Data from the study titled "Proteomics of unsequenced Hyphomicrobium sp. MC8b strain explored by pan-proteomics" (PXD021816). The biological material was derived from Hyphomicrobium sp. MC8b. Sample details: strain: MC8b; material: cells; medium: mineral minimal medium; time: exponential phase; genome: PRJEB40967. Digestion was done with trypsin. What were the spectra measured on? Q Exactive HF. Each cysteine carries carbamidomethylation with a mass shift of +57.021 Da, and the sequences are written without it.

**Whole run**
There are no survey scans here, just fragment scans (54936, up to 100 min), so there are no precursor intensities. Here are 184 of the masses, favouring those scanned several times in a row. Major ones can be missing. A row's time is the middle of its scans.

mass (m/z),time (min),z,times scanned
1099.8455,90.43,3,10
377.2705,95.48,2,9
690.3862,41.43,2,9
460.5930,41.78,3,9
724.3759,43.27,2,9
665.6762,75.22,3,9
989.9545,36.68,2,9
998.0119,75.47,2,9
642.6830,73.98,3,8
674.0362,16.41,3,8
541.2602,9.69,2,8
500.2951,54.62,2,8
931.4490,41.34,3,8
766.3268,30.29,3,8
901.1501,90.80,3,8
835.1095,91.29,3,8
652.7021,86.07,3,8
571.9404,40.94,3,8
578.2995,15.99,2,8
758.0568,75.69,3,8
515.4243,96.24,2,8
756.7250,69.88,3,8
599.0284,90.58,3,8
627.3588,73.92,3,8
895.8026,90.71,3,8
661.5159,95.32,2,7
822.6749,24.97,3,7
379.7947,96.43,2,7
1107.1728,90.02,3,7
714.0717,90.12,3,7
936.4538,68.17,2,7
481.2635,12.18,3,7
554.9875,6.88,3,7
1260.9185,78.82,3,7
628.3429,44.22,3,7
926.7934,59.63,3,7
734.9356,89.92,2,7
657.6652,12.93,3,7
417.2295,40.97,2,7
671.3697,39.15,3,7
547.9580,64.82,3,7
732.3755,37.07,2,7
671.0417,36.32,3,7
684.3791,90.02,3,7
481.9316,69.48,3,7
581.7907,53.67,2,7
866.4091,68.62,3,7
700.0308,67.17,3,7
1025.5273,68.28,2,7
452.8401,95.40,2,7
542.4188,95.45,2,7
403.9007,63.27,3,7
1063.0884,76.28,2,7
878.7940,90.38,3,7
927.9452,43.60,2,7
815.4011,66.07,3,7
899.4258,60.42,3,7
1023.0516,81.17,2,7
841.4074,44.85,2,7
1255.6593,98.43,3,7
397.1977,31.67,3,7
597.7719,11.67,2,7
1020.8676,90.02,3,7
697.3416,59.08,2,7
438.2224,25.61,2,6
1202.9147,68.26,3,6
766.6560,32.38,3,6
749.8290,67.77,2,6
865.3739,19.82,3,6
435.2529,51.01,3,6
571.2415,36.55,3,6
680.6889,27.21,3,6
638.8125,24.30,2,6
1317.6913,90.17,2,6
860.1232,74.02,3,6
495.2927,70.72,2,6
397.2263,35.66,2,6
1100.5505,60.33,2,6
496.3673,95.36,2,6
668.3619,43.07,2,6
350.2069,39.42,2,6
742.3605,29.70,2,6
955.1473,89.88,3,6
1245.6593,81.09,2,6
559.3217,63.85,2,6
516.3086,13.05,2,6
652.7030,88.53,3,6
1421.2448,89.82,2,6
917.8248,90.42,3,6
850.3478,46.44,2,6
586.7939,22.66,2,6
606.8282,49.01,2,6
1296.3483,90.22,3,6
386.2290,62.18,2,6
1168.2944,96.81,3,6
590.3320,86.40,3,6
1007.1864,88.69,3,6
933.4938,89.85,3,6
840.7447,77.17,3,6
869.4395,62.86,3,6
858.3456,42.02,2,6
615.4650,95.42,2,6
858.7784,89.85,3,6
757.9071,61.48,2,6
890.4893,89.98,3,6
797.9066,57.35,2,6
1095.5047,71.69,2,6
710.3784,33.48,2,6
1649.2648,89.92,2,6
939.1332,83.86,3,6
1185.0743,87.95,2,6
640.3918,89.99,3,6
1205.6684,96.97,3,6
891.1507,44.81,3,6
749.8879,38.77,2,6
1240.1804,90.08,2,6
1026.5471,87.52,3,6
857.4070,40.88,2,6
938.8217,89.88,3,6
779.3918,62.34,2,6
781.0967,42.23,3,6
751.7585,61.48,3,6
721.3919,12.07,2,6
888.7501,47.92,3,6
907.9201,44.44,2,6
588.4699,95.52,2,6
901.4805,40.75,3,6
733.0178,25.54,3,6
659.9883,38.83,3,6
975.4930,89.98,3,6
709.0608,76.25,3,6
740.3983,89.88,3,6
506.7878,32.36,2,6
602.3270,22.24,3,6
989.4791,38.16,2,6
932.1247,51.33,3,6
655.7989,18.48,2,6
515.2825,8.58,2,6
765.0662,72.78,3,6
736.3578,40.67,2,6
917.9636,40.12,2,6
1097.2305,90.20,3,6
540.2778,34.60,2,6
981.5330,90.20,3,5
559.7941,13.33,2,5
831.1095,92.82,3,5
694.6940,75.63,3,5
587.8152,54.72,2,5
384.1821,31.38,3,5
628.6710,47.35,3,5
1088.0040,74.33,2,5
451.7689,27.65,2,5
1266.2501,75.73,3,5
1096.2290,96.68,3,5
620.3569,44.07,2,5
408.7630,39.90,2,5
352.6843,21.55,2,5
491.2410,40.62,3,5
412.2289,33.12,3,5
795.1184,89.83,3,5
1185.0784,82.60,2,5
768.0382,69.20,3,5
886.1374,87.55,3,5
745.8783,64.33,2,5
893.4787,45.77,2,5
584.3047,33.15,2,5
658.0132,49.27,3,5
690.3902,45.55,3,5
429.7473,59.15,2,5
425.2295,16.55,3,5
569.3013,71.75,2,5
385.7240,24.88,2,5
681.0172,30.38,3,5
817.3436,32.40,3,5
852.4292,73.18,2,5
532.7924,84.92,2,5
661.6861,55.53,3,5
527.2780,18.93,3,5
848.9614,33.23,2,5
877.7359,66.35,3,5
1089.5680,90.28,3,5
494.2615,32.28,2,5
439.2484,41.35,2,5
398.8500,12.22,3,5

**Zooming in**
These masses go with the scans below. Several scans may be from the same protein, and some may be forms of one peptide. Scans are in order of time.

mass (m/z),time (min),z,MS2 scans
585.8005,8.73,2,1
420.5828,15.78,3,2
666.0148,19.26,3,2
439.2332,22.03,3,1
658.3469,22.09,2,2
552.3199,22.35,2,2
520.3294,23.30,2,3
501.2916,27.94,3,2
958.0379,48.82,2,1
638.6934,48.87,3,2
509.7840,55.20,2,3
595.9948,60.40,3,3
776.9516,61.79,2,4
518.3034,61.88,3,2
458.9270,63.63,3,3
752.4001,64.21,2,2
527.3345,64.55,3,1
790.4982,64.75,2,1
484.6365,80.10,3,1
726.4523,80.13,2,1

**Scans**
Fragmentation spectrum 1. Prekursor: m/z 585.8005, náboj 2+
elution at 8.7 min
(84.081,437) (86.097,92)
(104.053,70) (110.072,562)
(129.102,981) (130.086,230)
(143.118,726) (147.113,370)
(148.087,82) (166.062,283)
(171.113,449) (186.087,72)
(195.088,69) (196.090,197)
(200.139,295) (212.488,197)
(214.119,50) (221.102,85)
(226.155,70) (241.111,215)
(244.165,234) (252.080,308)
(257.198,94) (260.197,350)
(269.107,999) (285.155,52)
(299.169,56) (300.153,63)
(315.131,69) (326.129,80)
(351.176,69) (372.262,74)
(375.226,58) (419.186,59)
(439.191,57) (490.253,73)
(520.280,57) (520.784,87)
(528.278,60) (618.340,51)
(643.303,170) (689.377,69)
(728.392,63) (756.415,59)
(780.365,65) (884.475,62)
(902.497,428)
Potential peptides:
- MHGGVAKDDLK [0.99]
Peak annotations:
- y1, 147.113
- y2, 260.197
- y3, 375.226
- y4, 490.253
- y5, 618.340
- y6, 689.377
- y9, 902.497
- y10++, 520.280
- b2, 269.107
- b3, 326.129
- y1-H2O, 129.102
- y1-NH3, 130.086
- y9-H2O, 884.475
- a2, 241.111
- int VA-CO, 143.118
- int VA, 171.113
- int HG, 195.088
- int AK, 200.139
- int GGV, 214.119
- int GGVA, 285.155
- int HGGV, 351.176
- immonium K-NH3, 84.081
- immonium L/I, 86.097
- immonium M, 104.053
- immonium H, 110.072

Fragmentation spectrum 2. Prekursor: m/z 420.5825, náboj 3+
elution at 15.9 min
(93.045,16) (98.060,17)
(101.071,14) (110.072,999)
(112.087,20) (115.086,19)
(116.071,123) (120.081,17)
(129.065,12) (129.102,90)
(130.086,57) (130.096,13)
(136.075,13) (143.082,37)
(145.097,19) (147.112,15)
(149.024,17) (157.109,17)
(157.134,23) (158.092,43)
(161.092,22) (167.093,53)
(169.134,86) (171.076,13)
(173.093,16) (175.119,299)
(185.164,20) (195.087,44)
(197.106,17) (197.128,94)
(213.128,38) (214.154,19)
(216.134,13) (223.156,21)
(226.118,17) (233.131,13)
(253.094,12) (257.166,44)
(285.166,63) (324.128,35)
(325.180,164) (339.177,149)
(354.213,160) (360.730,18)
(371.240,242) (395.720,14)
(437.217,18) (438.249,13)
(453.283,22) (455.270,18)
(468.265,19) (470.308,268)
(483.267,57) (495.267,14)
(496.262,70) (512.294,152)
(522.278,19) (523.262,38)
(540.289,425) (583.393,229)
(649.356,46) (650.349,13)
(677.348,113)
Potential peptides:
- RGAPTGHVVPIR [0.99]
Peak annotations:
- y1, 175.119
- y5, 583.393
- y6++, 360.730
- b3, 285.166
- b5, 483.267
- b6, 540.289
- b7, 677.348
- b7++, 339.177
- b9++, 438.249
- y1-H2O, 157.109
- y1-NH3, 158.092
- b2-NH3, 197.106
- b5-H2O++, 233.131
- b6-H2O, 522.278
- b6-NH3, 523.262
- a5, 455.270
- a6, 512.294
- a7, 649.356
- int GA-CO, 101.071
- int GA, 129.065
- int GH-CO, 167.093
- int VP-CO, 169.134
- int GH, 195.087
- int VP, 197.128
- int GAP, 226.118
- immonium H, 110.072
- immonium R-NH3, 112.087

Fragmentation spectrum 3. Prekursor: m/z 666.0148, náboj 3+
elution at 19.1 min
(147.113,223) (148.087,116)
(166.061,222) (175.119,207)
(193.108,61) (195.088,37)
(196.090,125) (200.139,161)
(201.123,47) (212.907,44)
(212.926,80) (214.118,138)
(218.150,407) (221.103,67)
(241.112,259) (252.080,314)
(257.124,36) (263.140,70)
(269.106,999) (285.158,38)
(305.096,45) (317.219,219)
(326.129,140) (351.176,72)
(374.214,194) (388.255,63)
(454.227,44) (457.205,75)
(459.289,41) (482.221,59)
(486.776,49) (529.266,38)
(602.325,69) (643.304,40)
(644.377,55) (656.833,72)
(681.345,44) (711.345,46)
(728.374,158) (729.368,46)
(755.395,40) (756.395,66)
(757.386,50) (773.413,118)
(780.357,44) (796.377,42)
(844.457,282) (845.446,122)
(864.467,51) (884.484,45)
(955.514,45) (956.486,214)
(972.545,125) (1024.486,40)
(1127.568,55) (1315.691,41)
Against scan 1, this peptide measures about 825.44 Da heavier. Recurring here: scan 1's b2, b3 and y1. Shifted by that mass: that scan's y4 to 1315.691 (y13 here).
Potential peptides:
- MHGGVAKDDLKAENAAAVAK [0.99]
Peak annotations:
- y1, 147.113
- y2, 218.150
- y3, 317.219
- y4, 388.255
- y5, 459.289
- y7, 644.377
- y8, 773.413
- y9, 844.457
- y10, 972.545
- y10++, 486.776
- y13, 1315.691
- y18++, 864.467
- b2, 269.106
- b3, 326.129
- b5, 482.221
- b7, 681.345
- b8, 796.377
- b10, 1024.486
- y2-H2O, 200.139
- y2-NH3, 201.123
- y8-H2O, 755.395
- y8-NH3, 756.395
- y10-NH3, 955.514
- a2, 241.112
- a5, 454.227
- int HG, 195.088
- int GGV, 214.118
- int NAA, 257.124
- int GGVA, 285.158
- int HGGV, 351.176

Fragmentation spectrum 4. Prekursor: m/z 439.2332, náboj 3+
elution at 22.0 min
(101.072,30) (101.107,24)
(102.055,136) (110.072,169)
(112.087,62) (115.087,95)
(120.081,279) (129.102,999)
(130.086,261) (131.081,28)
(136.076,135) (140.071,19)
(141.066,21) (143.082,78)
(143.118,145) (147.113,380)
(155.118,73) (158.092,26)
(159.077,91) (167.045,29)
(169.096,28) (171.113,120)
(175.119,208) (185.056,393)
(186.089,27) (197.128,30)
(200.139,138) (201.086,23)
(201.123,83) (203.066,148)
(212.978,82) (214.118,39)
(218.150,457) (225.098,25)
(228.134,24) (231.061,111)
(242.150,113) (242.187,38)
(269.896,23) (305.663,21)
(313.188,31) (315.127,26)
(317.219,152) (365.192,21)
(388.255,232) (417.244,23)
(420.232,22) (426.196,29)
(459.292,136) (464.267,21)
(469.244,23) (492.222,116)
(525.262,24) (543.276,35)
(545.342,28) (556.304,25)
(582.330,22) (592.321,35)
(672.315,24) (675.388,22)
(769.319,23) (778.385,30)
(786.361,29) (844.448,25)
Against scan 3, this peptide measures about 680.34 Da lighter. Shared peaks include scan 3's y1, y2, y3, y4, y5 and y9.
Potential peptides:
- DDLKAENAAAVAK [0.99]
Peak annotations:
- y1, 147.113
- y2, 218.150
- y3, 317.219
- y4, 388.255
- y5, 459.292
- y9, 844.448
- b2, 231.061
- b5, 543.276
- b6, 672.315
- b7, 786.361
- y1-H2O, 129.102
- y1-NH3, 130.086
- y2-H2O, 200.139
- y2-NH3, 201.123
- y12-NH3++, 592.321
- b5-H2O, 525.262
- a2, 203.066
- int AAA, 214.118
- int AAV, 242.150
- int AAAV, 313.188
- int AEN, 315.127
- immonium K, 101.107
- immonium E, 102.055

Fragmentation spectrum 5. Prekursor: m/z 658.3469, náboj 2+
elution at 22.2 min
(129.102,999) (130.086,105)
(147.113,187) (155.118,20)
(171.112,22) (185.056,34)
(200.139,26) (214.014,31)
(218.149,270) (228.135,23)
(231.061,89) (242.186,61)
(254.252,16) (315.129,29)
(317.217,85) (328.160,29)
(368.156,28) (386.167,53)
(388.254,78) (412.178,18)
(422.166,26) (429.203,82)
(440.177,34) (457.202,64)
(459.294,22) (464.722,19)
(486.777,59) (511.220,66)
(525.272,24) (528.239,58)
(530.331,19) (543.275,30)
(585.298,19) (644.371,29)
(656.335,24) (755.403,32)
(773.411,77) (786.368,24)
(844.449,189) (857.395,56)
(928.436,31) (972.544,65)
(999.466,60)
Same neutral mass as scan 4, at another charge and at about the same time. Recurring here: scan 4's b5, b7, y1, y2, y3, y4, y5 and y9.
Potential peptides:
- DDLKAENAAAVAK [0.99]
Peak annotations:
- y1, 147.113
- y2, 218.149
- y3, 317.217
- y4, 388.254
- y5, 459.294
- y6, 530.331
- y7, 644.371
- y8, 773.411
- y9, 844.449
- y10, 972.544
- y10++, 486.777
- b2, 231.061
- b5, 543.275
- b7, 786.368
- b8, 857.395
- b8++, 429.203
- b9, 928.436
- b9++, 464.722
- b10, 999.466
- b12++, 585.298
- y1-H2O, 129.102
- y1-NH3, 130.086
- y2-H2O, 200.139
- y8-H2O, 755.403
- int AV, 171.112
- int LK, 242.186
- int AEN, 315.129
- int NAAA, 328.160
- int AENA, 386.167

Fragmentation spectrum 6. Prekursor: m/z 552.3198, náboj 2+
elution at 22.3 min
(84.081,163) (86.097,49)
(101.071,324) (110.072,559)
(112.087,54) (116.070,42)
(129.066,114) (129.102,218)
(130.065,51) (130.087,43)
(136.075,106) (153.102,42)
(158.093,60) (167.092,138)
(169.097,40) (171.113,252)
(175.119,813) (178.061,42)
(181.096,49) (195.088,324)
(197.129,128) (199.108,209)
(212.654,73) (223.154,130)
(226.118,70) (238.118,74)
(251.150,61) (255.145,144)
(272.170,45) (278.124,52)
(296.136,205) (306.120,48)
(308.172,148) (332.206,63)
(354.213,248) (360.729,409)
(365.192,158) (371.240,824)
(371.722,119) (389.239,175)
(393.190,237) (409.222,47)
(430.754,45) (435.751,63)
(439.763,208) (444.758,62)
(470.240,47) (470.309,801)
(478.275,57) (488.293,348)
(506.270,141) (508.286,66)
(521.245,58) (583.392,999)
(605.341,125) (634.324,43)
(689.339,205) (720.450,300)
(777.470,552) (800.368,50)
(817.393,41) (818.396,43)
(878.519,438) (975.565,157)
Relative to scan 2, this peptide measures about 156.10 Da lighter. Shared peaks include scan 2's y1, y5 and y6++. Shifted by that mass: scan 2's b3 to 129.066 (b2 here), b7 to 521.245 (b6 here).
Potential peptides:
- GAPTGHVVPIR [0.98]
Peak annotations:
- y1, 175.119
- y5, 583.392
- y6, 720.450
- y6++, 360.729
- y7, 777.470
- y7++, 389.239
- y8, 878.519
- y8++, 439.763
- y9, 975.565
- y9++, 488.293
- b2, 129.066
- b3, 226.118
- b6, 521.245
- y1-NH3, 158.093
- y8-H2O++, 430.754
- a2, 101.071
- int GH-CO, 167.092
- int AP, 169.097
- int PT-CO, 171.113
- int PT-H2O, 181.096
- int GH, 195.088
- int VP, 197.129
- int PT, 199.108
- int TGH-H2O, 278.124
- int TGH, 296.136
- int PTGH, 393.190
- immonium L/I, 86.097
- immonium H, 110.072
- immonium R-NH3, 112.087

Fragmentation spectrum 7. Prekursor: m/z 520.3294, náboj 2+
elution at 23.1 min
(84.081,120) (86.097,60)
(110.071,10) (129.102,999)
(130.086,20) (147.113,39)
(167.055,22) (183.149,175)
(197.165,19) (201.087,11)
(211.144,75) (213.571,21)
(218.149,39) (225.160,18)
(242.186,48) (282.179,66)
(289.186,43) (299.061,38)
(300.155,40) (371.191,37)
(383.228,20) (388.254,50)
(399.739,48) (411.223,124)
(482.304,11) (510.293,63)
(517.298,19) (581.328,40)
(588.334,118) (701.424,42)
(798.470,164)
Potential peptides:
- IKPIAEVAAK [0.99]
Peak annotations:
- y1, 147.113
- y2, 218.149
- y3, 289.186
- y4, 388.254
- y5, 517.298
- y6, 588.334
- y7, 701.424
- y8, 798.470
- y8++, 399.739
- b2, 242.186
- y1-H2O, 129.102
- y1-NH3, 130.086
- b2-NH3, 225.160
- int PIA, 282.179
- int AEV, 300.155
- int AEVA, 371.191
- int PIAE, 411.223
- int PIAEV, 510.293
- int PIAEVA, 581.328
- immonium K-NH3, 84.081
- immonium L/I, 86.097

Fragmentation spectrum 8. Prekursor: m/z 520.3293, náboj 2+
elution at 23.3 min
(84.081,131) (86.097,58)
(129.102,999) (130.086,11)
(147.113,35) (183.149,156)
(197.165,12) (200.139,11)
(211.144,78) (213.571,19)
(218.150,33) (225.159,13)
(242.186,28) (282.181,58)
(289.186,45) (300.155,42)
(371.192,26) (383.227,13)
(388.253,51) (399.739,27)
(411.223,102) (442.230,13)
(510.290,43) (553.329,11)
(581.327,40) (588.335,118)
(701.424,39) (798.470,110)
The same precursor as scan 7 and at about the same time. Shared peaks include scan 7's y1, y2, y3, y4, y6, y7, y8 and y8++.
Potential peptides:
- IKPIAEVAAK [0.99]
Peak annotations:
- y1, 147.113
- y2, 218.150
- y3, 289.186
- y4, 388.253
- y6, 588.335
- y7, 701.424
- y8, 798.470
- y8++, 399.739
- b2, 242.186
- y1-H2O, 129.102
- y1-NH3, 130.086
- y2-H2O, 200.139
- b2-NH3, 225.159
- int PIA, 282.181
- int AEV, 300.155
- int AEVA, 371.192
- int PIAE, 411.223
- int PIAEV, 510.290
- int PIAEVA, 581.327
- immonium K-NH3, 84.081
- immonium L/I, 86.097

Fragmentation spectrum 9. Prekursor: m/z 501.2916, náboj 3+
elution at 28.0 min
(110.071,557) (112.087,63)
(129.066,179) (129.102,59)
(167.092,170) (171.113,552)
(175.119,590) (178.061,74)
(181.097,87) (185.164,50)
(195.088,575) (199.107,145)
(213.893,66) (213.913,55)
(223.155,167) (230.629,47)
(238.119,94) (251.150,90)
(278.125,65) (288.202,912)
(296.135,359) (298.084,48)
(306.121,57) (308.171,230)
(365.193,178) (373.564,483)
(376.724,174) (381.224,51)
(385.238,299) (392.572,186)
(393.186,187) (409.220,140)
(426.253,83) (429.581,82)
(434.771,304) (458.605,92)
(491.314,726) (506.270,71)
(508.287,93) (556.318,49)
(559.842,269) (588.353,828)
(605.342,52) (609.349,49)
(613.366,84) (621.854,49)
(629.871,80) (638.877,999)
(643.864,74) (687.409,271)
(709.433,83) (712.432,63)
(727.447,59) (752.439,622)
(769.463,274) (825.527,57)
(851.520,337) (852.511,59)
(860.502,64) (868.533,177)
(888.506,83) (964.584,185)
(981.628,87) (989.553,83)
Relative to scan 6, the neutral mass is about 398.23 Da heavier. The peaks in common include scan 6's b2 and y1. Shifted by that mass, divided by the ion's charge: that scan's y5 to 981.628 (y8 here), y6++ to 559.842 (y9++ here), y7++ to 588.353 (y10++ here), y8++ to 638.877 (y11++ here), y9++ to 687.409 (y12++ here).
Potential peptides:
- GAPTGHVVPIRELR [0.99]
Peak annotations:
- y1, 175.119
- y2, 288.202
- y8, 981.628
- y8++, 491.314
- y9++, 559.842
- y10++, 588.353
- y11++, 638.877
- y11+++, 426.253
- y12++, 687.409
- y12+++, 458.605
- b2, 129.066
- y4-NH3, 556.318
- y11-H2O++, 629.871
- int GH-CO, 167.092
- int PT-CO, 171.113
- int PT-H2O, 181.097
- int GH, 195.088
- int PT, 199.107
- int TGH-H2O, 278.125
- int TGH, 296.135
- int PTGH, 393.186
- immonium H, 110.071
- immonium R-NH3, 112.087

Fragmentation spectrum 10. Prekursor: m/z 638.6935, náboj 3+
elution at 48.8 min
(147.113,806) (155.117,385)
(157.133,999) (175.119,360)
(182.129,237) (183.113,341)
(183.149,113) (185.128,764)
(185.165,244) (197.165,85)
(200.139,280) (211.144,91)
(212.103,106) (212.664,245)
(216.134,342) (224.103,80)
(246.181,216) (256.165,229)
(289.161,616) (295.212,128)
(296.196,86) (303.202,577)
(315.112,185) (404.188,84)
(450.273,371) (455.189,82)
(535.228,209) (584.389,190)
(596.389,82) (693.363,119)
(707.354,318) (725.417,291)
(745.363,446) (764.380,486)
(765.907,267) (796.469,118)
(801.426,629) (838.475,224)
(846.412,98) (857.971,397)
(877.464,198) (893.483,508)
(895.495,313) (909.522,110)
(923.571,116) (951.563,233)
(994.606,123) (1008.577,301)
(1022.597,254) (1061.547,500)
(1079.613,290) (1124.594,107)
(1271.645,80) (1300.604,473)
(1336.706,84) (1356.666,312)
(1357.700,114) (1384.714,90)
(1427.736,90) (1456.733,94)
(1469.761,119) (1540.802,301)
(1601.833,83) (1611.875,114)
Potential peptides:
- KAIAALREPSLGPCFGVK [0.99]
Peak annotations:
- y1, 147.113
- y2, 246.181
- y3, 303.202
- y4, 450.273
- y6, 707.354
- y7, 764.380
- y8, 877.464
- y10, 1061.547
- y14++, 765.907
- y15, 1601.833
- y15++, 801.426
- y16++, 857.971
- y17++, 893.483
- b2, 200.139
- b15, 1611.875
- b2-H2O, 182.129
- b2-NH3, 183.113
- b3-H2O, 295.212
- b3-NH3, 296.196
- int AIA, 256.165
- int GPC, 315.112

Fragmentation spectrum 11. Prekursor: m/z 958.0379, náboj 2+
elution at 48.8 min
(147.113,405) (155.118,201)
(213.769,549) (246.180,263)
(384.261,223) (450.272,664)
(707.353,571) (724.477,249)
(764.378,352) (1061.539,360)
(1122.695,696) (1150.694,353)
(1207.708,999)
Potential peptides:
- KAIAALREPSLGPCFGVK selected as M+1 [0.90]
Peak annotations:
- y1, 147.113
- y2, 246.180
- y4, 450.272
- y6, 707.353
- y7, 764.378
- y10, 1061.539
- b4, 384.261
- b7, 724.477
- b11, 1150.694
- b12, 1207.708
- a11, 1122.695

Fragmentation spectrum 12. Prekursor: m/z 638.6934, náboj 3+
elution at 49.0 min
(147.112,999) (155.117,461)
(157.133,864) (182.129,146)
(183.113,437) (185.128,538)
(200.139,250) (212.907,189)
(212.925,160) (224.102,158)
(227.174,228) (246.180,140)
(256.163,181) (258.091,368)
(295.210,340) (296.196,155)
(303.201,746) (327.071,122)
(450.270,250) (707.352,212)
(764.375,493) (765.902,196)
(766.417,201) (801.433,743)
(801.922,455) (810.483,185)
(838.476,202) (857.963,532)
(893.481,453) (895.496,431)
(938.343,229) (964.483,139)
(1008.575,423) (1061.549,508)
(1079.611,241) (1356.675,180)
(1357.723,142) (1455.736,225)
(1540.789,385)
The same precursor as scan 10 and at about the same time. The peaks in common include that scan's y4, y6, y7, y10, y14++, y15++, y16++ and y17++.
Potential peptides:
- KAIAALREPSLGPCFGVK [0.99]
Peak annotations:
- y1, 147.112
- y2, 246.180
- y3, 303.201
- y4, 450.270
- y6, 707.352
- y7, 764.375
- y9, 964.483
- y10, 1061.549
- y14++, 765.902
- y15++, 801.433
- y16++, 857.963
- y17++, 893.481
- b2, 200.139
- b2-H2O, 182.129
- b2-NH3, 183.113
- b3-H2O, 295.210
- b3-NH3, 296.196
- int AI-CO, 157.133
- int AI, 185.128
- int AIA, 256.163
- int PC, 258.091

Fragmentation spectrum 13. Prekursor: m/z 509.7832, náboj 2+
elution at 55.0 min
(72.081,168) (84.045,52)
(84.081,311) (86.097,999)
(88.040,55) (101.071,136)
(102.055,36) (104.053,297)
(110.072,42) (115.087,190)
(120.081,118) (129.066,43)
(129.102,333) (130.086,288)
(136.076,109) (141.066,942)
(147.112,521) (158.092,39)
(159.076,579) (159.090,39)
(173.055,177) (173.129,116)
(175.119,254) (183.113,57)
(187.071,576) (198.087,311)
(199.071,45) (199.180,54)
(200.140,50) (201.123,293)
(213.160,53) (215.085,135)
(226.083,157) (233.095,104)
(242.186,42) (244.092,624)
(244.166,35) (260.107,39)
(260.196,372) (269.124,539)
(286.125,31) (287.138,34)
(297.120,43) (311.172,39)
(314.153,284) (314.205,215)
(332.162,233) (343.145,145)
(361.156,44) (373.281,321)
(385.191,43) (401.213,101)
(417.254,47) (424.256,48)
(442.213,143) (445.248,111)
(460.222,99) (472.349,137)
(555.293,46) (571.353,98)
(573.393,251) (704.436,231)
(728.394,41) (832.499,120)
Potential peptides:
- ADGAMTVLLK [0.99]
Peak annotations:
- y1, 147.112
- y2, 260.196
- y3, 373.281
- y4, 472.349
- y5, 573.393
- y6, 704.436
- y8, 832.499
- b2, 187.071
- b3, 244.092
- y1-H2O, 129.102
- y1-NH3, 130.086
- y2-H2O, 242.186
- b3-H2O, 226.083
- b4-H2O, 297.120
- a2, 159.076
- int GA-CO, 101.071
- int GA, 129.066
- int DG, 173.055
- int TV-CO, 173.129
- int TV-H2O, 183.113
- int TV, 201.123
- int VL, 213.160
- int MT-H2O, 215.085
- int MT, 233.095
- int GAM, 260.107
- int MTV-H2O, 314.153
- int TVL, 314.205
- int MTV, 332.162
- int GAMT, 361.156
- int MTVL, 445.248
- immonium V, 72.081
- immonium K-NH3, 84.081
- immonium L/I, 86.097
- immonium D, 88.040
- immonium M, 104.053

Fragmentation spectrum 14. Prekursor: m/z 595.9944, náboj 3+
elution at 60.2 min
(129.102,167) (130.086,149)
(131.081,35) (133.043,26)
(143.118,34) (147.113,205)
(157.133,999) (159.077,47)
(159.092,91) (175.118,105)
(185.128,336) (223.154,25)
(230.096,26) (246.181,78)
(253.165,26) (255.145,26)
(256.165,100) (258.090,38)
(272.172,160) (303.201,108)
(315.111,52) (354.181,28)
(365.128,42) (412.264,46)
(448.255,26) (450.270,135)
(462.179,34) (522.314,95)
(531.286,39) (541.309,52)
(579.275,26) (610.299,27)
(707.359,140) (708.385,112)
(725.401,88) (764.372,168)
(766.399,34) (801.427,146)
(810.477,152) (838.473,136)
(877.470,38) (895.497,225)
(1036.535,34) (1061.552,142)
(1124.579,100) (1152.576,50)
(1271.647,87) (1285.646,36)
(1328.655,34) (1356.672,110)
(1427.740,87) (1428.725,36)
Against scan 12, the neutral mass is about 128.10 Da lighter. Recurring here: scan 12's y1, y2, y3, y4, y6, y7, y10 and y15++.
Potential peptides:
- AIAALREPSLGPCFGVK [0.99]
Peak annotations:
- y1, 147.113
- y2, 246.181
- y3, 303.201
- y4, 450.270
- y5, 610.299
- y6, 707.359
- y6++, 354.181
- y7, 764.372
- y8, 877.470
- y10, 1061.552
- y15++, 801.427
- b2, 185.128
- b3, 256.165
- y1-H2O, 129.102
- y1-NH3, 130.086
- y12-H2O, 1328.655
- a2, 157.133
- int PC-CO, 230.096
- int PC, 258.090
- int GPC, 315.111
- int CFG, 365.128
- int AALR, 412.264
- int GPCF, 462.179
- immonium C(cam), 133.043

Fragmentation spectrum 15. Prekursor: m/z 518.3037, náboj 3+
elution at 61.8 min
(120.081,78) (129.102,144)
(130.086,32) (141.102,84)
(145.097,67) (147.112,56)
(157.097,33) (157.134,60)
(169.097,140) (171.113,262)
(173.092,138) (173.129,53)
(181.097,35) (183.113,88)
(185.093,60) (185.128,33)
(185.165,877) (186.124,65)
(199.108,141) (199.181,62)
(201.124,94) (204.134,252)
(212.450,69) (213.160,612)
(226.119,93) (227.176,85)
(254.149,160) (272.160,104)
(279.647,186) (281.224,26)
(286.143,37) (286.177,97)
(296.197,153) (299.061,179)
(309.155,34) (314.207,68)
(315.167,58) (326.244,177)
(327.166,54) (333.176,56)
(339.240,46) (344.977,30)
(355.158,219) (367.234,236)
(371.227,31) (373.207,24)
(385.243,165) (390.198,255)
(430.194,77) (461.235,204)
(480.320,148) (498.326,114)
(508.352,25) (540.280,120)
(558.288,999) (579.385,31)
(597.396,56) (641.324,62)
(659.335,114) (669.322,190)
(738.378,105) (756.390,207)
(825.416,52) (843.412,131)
Potential peptides:
- VILVTAISPTPAGEGK [0.99]
Peak annotations:
- y1, 147.112
- y2, 204.134
- y3, 333.176
- y4, 390.198
- y5, 461.235
- y6, 558.288
- y6++, 279.647
- y7, 659.335
- y8, 756.390
- y9, 843.412
- b2, 213.160
- b3, 326.244
- b6, 597.396
- y1-H2O, 129.102
- y1-NH3, 130.086
- y2-H2O, 186.124
- y3-H2O, 315.167
- y6-H2O, 540.280
- y7-H2O, 641.324
- y8-H2O, 738.378
- y9-H2O, 825.416
- b5-H2O, 508.352
- b6-H2O, 579.385
- a2, 185.165
- int PA-CO, 141.102
- int TA-CO, 145.097
- int SP-CO, 157.097
- int AI-CO, 157.134
- int PA, 169.097
- int PT-CO, 171.113
- int TA, 173.092
- int VT-CO, 173.129
- int PT-H2O, 181.097
- int VT-H2O, 183.113
- int SP, 185.093
- int AI, 185.128
- int PT, 199.108
- int IL-CO, 199.181
- int VT, 201.124
- int PAG, 226.119
- int IL, 227.176
- int VTA-H2O, 254.149
- int VTA, 272.160
- int TAI, 286.177
- int LVT-H2O, 296.197
- int LVT, 314.207
- int TPAG, 327.166
- int PAGE, 355.158
- int TAIS, 373.207
- int LVTA, 385.243

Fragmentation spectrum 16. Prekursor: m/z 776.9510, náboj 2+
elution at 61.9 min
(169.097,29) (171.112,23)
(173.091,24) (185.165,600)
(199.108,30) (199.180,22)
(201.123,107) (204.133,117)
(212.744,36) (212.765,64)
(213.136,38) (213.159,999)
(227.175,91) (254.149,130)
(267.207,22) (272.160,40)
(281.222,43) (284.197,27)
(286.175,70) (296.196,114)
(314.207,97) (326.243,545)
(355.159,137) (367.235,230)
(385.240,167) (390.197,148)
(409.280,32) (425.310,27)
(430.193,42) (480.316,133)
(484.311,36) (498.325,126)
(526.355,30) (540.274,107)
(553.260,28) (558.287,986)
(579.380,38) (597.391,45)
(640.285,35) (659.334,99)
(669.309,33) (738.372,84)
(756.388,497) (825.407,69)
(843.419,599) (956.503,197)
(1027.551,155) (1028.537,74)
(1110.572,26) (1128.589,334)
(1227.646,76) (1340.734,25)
The same neutral mass as scan 15, at another charge and at about the same time. Recurring here: that scan's b3, b6, y2, y4, y6, y7, y8 and y9.
Potential peptides:
- VILVTAISPTPAGEGK [0.99]
Peak annotations:
- y2, 204.133
- y4, 390.197
- y6, 558.287
- y7, 659.334
- y8, 756.388
- y9, 843.419
- y10, 956.503
- y12, 1128.589
- y13, 1227.646
- y14, 1340.734
- b2, 213.159
- b3, 326.243
- b4, 425.310
- b5, 526.355
- b6, 597.391
- y6-H2O, 540.274
- y8-H2O, 738.372
- y9-H2O, 825.407
- y12-H2O, 1110.572
- b6-H2O, 579.380
- a2, 185.165
- int PA, 169.097
- int PT-CO, 171.112
- int TA, 173.091
- int PT, 199.108
- int IL-CO, 199.180
- int VT, 201.123
- int IL, 227.175
- int VTA-H2O, 254.149
- int VTA, 272.160
- int TAI, 286.175
- int LVT-H2O, 296.196
- int LVT, 314.207
- int PAGE, 355.159
- int PTPAGE, 553.260

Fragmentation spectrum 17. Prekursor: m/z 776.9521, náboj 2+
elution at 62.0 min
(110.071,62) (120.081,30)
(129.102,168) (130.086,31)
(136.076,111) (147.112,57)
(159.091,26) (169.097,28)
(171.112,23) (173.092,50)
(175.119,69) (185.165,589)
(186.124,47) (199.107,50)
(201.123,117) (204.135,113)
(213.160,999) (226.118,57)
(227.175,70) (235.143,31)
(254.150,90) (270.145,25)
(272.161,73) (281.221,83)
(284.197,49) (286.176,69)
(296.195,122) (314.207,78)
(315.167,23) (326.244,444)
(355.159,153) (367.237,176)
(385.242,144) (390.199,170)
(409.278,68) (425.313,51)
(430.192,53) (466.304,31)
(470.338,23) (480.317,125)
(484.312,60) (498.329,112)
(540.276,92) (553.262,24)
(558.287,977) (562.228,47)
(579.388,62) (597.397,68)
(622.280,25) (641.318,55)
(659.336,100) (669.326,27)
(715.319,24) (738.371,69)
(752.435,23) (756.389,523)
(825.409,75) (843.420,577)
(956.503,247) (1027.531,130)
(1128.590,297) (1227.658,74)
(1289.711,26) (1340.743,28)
The same neutral mass as scan 15, at another charge and at about the same time. Recurring here: scan 15's b6, y1, y2, y4, y6, y7, y8 and y9.
Potential peptides:
- VILVTAISPTPAGEGK [0.99]
Peak annotations:
- y1, 147.112
- y2, 204.135
- y4, 390.199
- y6, 558.287
- y7, 659.336
- y8, 756.389
- y9, 843.420
- y10, 956.503
- y12, 1128.590
- y13, 1227.658
- y14, 1340.743
- b2, 213.160
- b3, 326.244
- b4, 425.313
- b6, 597.397
- y1-H2O, 129.102
- y1-NH3, 130.086
- y2-H2O, 186.124
- y3-H2O, 315.167
- y6-H2O, 540.276
- y9-H2O, 825.409
- b6-H2O, 579.388
- a2, 185.165
- int PA, 169.097
- int PT-CO, 171.112
- int TA, 173.092
- int PT, 199.107
- int VT, 201.123
- int PAG, 226.118
- int IL, 227.175
- int VTA-H2O, 254.150
- int TPA, 270.145
- int VTA, 272.161
- int TAI, 286.176
- int LVT-H2O, 296.195
- int LVT, 314.207
- int PAGE, 355.159
- int LVTA, 385.242
- int PTPAGE, 553.262

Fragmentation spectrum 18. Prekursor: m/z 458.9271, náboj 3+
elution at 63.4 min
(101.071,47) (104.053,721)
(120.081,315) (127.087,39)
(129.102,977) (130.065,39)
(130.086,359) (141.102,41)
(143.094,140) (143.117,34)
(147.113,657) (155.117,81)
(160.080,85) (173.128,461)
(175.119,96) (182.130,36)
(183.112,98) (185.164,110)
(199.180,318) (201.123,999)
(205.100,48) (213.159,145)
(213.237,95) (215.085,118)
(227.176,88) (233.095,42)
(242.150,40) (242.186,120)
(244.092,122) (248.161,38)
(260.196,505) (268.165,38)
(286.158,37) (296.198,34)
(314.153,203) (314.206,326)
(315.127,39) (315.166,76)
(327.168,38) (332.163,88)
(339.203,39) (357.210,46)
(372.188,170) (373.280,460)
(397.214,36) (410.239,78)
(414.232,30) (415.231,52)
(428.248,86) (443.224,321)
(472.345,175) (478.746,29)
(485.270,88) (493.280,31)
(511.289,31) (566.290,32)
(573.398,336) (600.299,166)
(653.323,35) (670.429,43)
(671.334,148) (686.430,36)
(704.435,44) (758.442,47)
Against scan 13, the neutral mass is about 356.21 Da heavier. The peaks in common include that scan's y1, y2, y3, y4, y5 and y6. Moved by the same mass: that scan's b3 to 600.299 (b6 here).
Potential peptides:
- DLKADGAMTVLLK [0.98]
Peak annotations:
- y1, 147.113
- y2, 260.196
- y3, 373.280
- y4, 472.345
- y5, 573.398
- y6, 704.435
- b3, 357.210
- b4, 428.248
- b6, 600.299
- b7, 671.334
- y1-H2O, 129.102
- y1-NH3, 130.086
- y2-H2O, 242.186
- y6-H2O, 686.430
- y7-NH3, 758.442
- b3-H2O, 339.203
- b4-H2O, 410.239
- b7-H2O, 653.323
- b7-H2O++, 327.168
- a2, 201.123
- int VL-CO, 185.164
- int LL-CO, 199.180
- int MT-CO, 205.100
- int VL, 213.159
- int MT-H2O, 215.085
- int LL, 227.176
- int MT, 233.095
- int ADG, 244.092
- int TVL-H2O, 296.198
- int MTV-H2O, 314.153
- int TVL, 314.206
- int ADGA, 315.127
- int KAD, 315.166
- int MTV, 332.163
- int KADG, 372.188
- immonium M, 104.053

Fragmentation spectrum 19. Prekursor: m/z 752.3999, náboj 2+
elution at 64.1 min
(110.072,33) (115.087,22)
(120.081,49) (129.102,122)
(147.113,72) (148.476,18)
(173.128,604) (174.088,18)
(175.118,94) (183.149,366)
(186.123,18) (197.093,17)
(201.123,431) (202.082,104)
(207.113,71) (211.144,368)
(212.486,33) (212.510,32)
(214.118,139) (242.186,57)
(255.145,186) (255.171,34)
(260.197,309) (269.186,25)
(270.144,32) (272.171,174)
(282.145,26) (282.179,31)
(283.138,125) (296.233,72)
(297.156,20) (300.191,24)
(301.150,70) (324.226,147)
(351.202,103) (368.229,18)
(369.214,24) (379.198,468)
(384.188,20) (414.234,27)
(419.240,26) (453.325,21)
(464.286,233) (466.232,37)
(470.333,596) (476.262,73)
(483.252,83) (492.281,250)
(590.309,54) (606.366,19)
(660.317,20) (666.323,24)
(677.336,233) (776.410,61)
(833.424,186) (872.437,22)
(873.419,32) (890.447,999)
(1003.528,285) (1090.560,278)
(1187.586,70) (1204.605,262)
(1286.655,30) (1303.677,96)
Potential peptides:
- SIVNSLGGVSNGFPR [0.99]
Peak annotations:
- y1, 175.118
- y2, 272.171
- y3, 419.240
- y4, 476.262
- y5, 590.309
- y6, 677.336
- y7, 776.410
- y8, 833.424
- y9, 890.447
- y10, 1003.528
- y11, 1090.560
- y12, 1204.605
- y13, 1303.677
- b2, 201.123
- b3, 300.191
- b4, 414.234
- y2-NH3, 255.145
- y9-H2O, 872.437
- y9-NH3, 873.419
- y12-NH3, 1187.586
- y13-NH3, 1286.655
- b3-H2O, 282.179
- b5-H2O, 483.252
- a2, 173.128
- int NS-CO, 174.088
- int VN-CO, 186.123
- int NS, 202.082
- int VN, 214.118
- int VNS-H2O, 283.138
- int VNS, 301.150
- immonium F, 120.081

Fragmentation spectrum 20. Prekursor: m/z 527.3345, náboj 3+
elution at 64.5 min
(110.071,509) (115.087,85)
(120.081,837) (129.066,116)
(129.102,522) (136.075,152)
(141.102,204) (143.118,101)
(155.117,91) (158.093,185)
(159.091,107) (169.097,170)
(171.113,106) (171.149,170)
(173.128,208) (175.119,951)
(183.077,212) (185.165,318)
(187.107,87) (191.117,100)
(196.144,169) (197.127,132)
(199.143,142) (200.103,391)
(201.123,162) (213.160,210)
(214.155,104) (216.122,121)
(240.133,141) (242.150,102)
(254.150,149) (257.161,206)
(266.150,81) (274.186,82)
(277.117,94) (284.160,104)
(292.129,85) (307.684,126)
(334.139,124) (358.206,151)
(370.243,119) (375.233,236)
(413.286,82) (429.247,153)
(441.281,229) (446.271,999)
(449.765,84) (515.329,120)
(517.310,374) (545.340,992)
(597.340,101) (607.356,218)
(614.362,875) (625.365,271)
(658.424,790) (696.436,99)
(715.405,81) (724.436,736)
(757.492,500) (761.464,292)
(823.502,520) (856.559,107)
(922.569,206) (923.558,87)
Potential peptides:
- KAGIAPSVVVIVATVR [0.99]
Peak annotations:
- y1, 175.119
- y2, 274.186
- y3, 375.233
- y4, 446.271
- y5, 545.340
- y6, 658.424
- y7, 757.492
- y8, 856.559
- b3, 257.161
- b4, 370.243
- b5, 441.281
- b7, 625.365
- b8, 724.436
- b9, 823.502
- b10, 922.569
- y1-NH3, 158.093
- y3-NH3, 358.206
- y4-NH3, 429.247
- b3-NH3, 240.133
- b3-H2O++, 120.081
- b7-H2O, 607.356
- a5, 413.286
- a8, 696.436
- int AG, 129.066
- int AP-CO, 141.102
- int GI-CO, 143.118
- int AP, 169.097
- int GI, 171.113
- int VV-CO, 171.149
- int TV-CO, 173.128
- int VI-CO, 185.165
- int SV, 187.107
- int VV, 199.143
- int TV, 201.123
- int VI, 213.160
- int AGI, 242.150
- int PSV-H2O, 266.150
- int PSV, 284.160

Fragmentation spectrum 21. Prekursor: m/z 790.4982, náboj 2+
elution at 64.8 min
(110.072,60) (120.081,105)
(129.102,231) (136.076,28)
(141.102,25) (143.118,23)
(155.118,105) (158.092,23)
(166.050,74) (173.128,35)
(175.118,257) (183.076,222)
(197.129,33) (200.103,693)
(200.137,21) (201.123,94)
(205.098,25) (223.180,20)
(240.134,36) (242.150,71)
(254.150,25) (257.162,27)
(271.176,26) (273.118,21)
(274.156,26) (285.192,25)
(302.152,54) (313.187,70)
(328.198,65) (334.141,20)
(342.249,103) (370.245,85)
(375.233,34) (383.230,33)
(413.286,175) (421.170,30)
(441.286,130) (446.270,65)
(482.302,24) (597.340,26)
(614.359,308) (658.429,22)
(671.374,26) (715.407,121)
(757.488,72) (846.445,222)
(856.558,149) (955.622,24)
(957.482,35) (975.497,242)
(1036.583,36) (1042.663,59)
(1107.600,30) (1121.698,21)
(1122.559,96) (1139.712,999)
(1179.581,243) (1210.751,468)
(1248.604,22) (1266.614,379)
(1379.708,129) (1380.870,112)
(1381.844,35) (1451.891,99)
The same neutral mass as scan 20, at another charge and at about the same time. Shared peaks include scan 20's b4, b5, y1, y3, y4, y6, y7 and y8.
Potential peptides:
- KAGIAPSVVVIVATVR [0.99]
Peak annotations:
- y1, 175.118
- y3, 375.233
- y4, 446.270
- y6, 658.429
- y7, 757.488
- y8, 856.558
- y9, 955.622
- y10, 1042.663
- y11, 1139.712
- y12, 1210.751
- y14, 1380.870
- y15, 1451.891
- b2, 200.137
- b3, 257.162
- b4, 370.245
- b5, 441.286
- y1-NH3, 158.092
- y11-H2O, 1121.698
- b3-NH3, 240.134
- a4, 342.249
- a5, 413.286
- int AGI, 242.150
- int PSVV, 383.230
Probable co-eluting peptide: AQIAGFEM[+15.9949]TPAASLR (2+, m/z 789.90): b2 200.103, b3 313.187, y6 614.359, y7 715.407, y12 1266.614

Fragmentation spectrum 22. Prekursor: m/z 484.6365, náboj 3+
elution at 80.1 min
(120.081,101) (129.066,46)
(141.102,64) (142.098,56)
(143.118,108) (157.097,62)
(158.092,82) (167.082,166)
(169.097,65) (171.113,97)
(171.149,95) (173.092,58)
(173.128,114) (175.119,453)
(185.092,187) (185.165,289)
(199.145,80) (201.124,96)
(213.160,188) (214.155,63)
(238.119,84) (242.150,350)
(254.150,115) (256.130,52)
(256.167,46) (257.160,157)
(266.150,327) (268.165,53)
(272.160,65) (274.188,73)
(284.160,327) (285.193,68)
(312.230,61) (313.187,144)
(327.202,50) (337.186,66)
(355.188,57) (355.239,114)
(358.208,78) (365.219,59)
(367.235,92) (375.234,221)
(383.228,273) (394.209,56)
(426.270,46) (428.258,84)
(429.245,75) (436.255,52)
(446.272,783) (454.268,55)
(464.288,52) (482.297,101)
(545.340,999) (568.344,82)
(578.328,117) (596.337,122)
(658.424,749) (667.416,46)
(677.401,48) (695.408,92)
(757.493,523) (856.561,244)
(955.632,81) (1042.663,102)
Compared with scan 20, this peptide measures about 128.09 Da lighter. Shared peaks include that scan's y1, y2, y3, y4, y5, y6, y7 and y8. Shifted by that mass: that scan's b3 to 129.066 (b2 here), b4 to 242.150 (b3 here), b5 to 313.187 (b4 here), b8 to 596.337 (b7 here), b9 to 695.408 (b8 here).
Potential peptides:
- AGIAPSVVVIVATVR [0.99]
Peak annotations:
- y1, 175.119
- y2, 274.188
- y3, 375.234
- y4, 446.272
- y5, 545.340
- y6, 658.424
- y7, 757.493
- y8, 856.561
- y9, 955.632
- y10, 1042.663
- b2, 129.066
- b3, 242.150
- b4, 313.187
- b7, 596.337
- b8, 695.408
- y1-NH3, 158.092
- y2-NH3, 257.160
- y3-NH3, 358.208
- y4-H2O, 428.258
- y4-NH3, 429.245
- b7-H2O, 578.328
- b8-H2O, 677.401
- a3, 214.155
- a4, 285.193
- a7, 568.344
- a8, 667.416
- int AP-CO, 141.102
- int GI-CO, 143.118
- int PS-CO, 157.097
- int PS-H2O, 167.082
- int AP, 169.097
- int GI, 171.113
- int VV-CO, 171.149
- int AT, 173.092
- int TV-CO, 173.128
- int PS, 185.092
- int VI-CO, 185.165
- int VV, 199.145
- int TV, 201.124
- int VI, 213.160
- int APS-H2O, 238.119
- int VAT-H2O, 254.150
- int APS, 256.130
- int PSV-H2O, 266.150
- int VAT, 272.160
- int PSV, 284.160
- int VVI, 312.230
- int PSVV, 383.228
- int PSVVV, 482.297

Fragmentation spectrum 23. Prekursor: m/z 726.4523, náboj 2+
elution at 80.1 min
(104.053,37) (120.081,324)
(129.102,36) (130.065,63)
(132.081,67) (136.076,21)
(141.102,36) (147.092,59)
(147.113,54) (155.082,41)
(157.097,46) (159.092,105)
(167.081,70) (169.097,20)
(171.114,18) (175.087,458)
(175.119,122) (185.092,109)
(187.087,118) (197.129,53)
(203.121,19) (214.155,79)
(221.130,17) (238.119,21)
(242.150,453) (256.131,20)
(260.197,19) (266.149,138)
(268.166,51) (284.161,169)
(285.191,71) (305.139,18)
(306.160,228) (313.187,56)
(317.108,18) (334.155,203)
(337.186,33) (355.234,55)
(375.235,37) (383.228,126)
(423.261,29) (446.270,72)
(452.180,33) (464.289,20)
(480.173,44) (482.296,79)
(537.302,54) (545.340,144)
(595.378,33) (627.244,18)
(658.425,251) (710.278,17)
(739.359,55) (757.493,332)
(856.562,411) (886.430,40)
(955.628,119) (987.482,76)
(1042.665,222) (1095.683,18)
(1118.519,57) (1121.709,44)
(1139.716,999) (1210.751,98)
Same neutral mass as scan 22, in a different charge state and at about the same time. The peaks in common include that scan's y3, y4, y5, y6, y7, y8, y9 and y10.
Potential peptides:
- AGIAPSVVVIVATVR [0.99]
Peak annotations:
- y1, 175.119
- y3, 375.235
- y4, 446.270
- y5, 545.340
- y6, 658.425
- y7, 757.493
- y8, 856.562
- y9, 955.628
- y10, 1042.665
- y11, 1139.716
- y12, 1210.751
- b3, 242.150
- b4, 313.187
- y11-H2O, 1121.709
- a3, 214.155
- a4, 285.191
- int AP-CO, 141.102
- int PS-CO, 157.097
- int PS-H2O, 167.081
- int AP, 169.097
- int GI, 171.114
- int PS, 185.092
- int APS-H2O, 238.119
- int APS, 256.131
- int PSV-H2O, 266.149
- int PSV, 284.161
- int PSVV, 383.228
- int PSVVV, 482.296
- int PSVVVI, 595.378

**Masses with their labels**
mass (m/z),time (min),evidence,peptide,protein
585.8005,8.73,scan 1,MHGGVAKDDLK,fhs
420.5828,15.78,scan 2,RGAPTGHVVPIR,a variant or close relative of fhs
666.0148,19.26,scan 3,MHGGVAKDDLKAENAAAVAK,fhs
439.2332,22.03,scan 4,DDLKAENAAAVAK,fhs
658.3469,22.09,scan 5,DDLKAENAAAVAK,fhs
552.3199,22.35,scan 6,GAPTGHVVPIR,a variant or close relative of fhs
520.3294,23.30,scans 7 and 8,IKPIAEVAAK,fhs
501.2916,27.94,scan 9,GAPTGHVVPIRELR,a variant or close relative of fhs
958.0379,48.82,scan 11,KAIAALREPSLGPCFGVK selected as M+1,fhs
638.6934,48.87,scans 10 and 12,KAIAALREPSLGPCFGVK,fhs
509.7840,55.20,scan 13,ADGAMTVLLK,fhs
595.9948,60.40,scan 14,AIAALREPSLGPCFGVK,fhs
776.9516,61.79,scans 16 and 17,VILVTAISPTPAGEGK,a variant or close relative of fhs
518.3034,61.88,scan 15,VILVTAISPTPAGEGK,a variant or close relative of fhs
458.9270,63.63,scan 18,DLKADGAMTVLLK,fhs
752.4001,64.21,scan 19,SIVNSLGGVSNGFPR,fhs
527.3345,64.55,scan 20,KAGIAPSVVVIVATVR,fhs
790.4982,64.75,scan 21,KAGIAPSVVVIVATVR,fhs
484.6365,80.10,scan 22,AGIAPSVVVIVATVR,fhs
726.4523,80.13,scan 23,AGIAPSVVVIVATVR,fhs

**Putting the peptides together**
- Scans 1, 2, 3, 4, 5, 6, 7, 8, 9, 10, 11, 12, 13, 14, 15, 16, 17, 18, 19, 20, 21, 22 and 23: 15 peptides of Formate--tetrahydrofolate ligase (fhs, A0A1I7NRS2, Hyphomicrobium facile) or of its close relatives.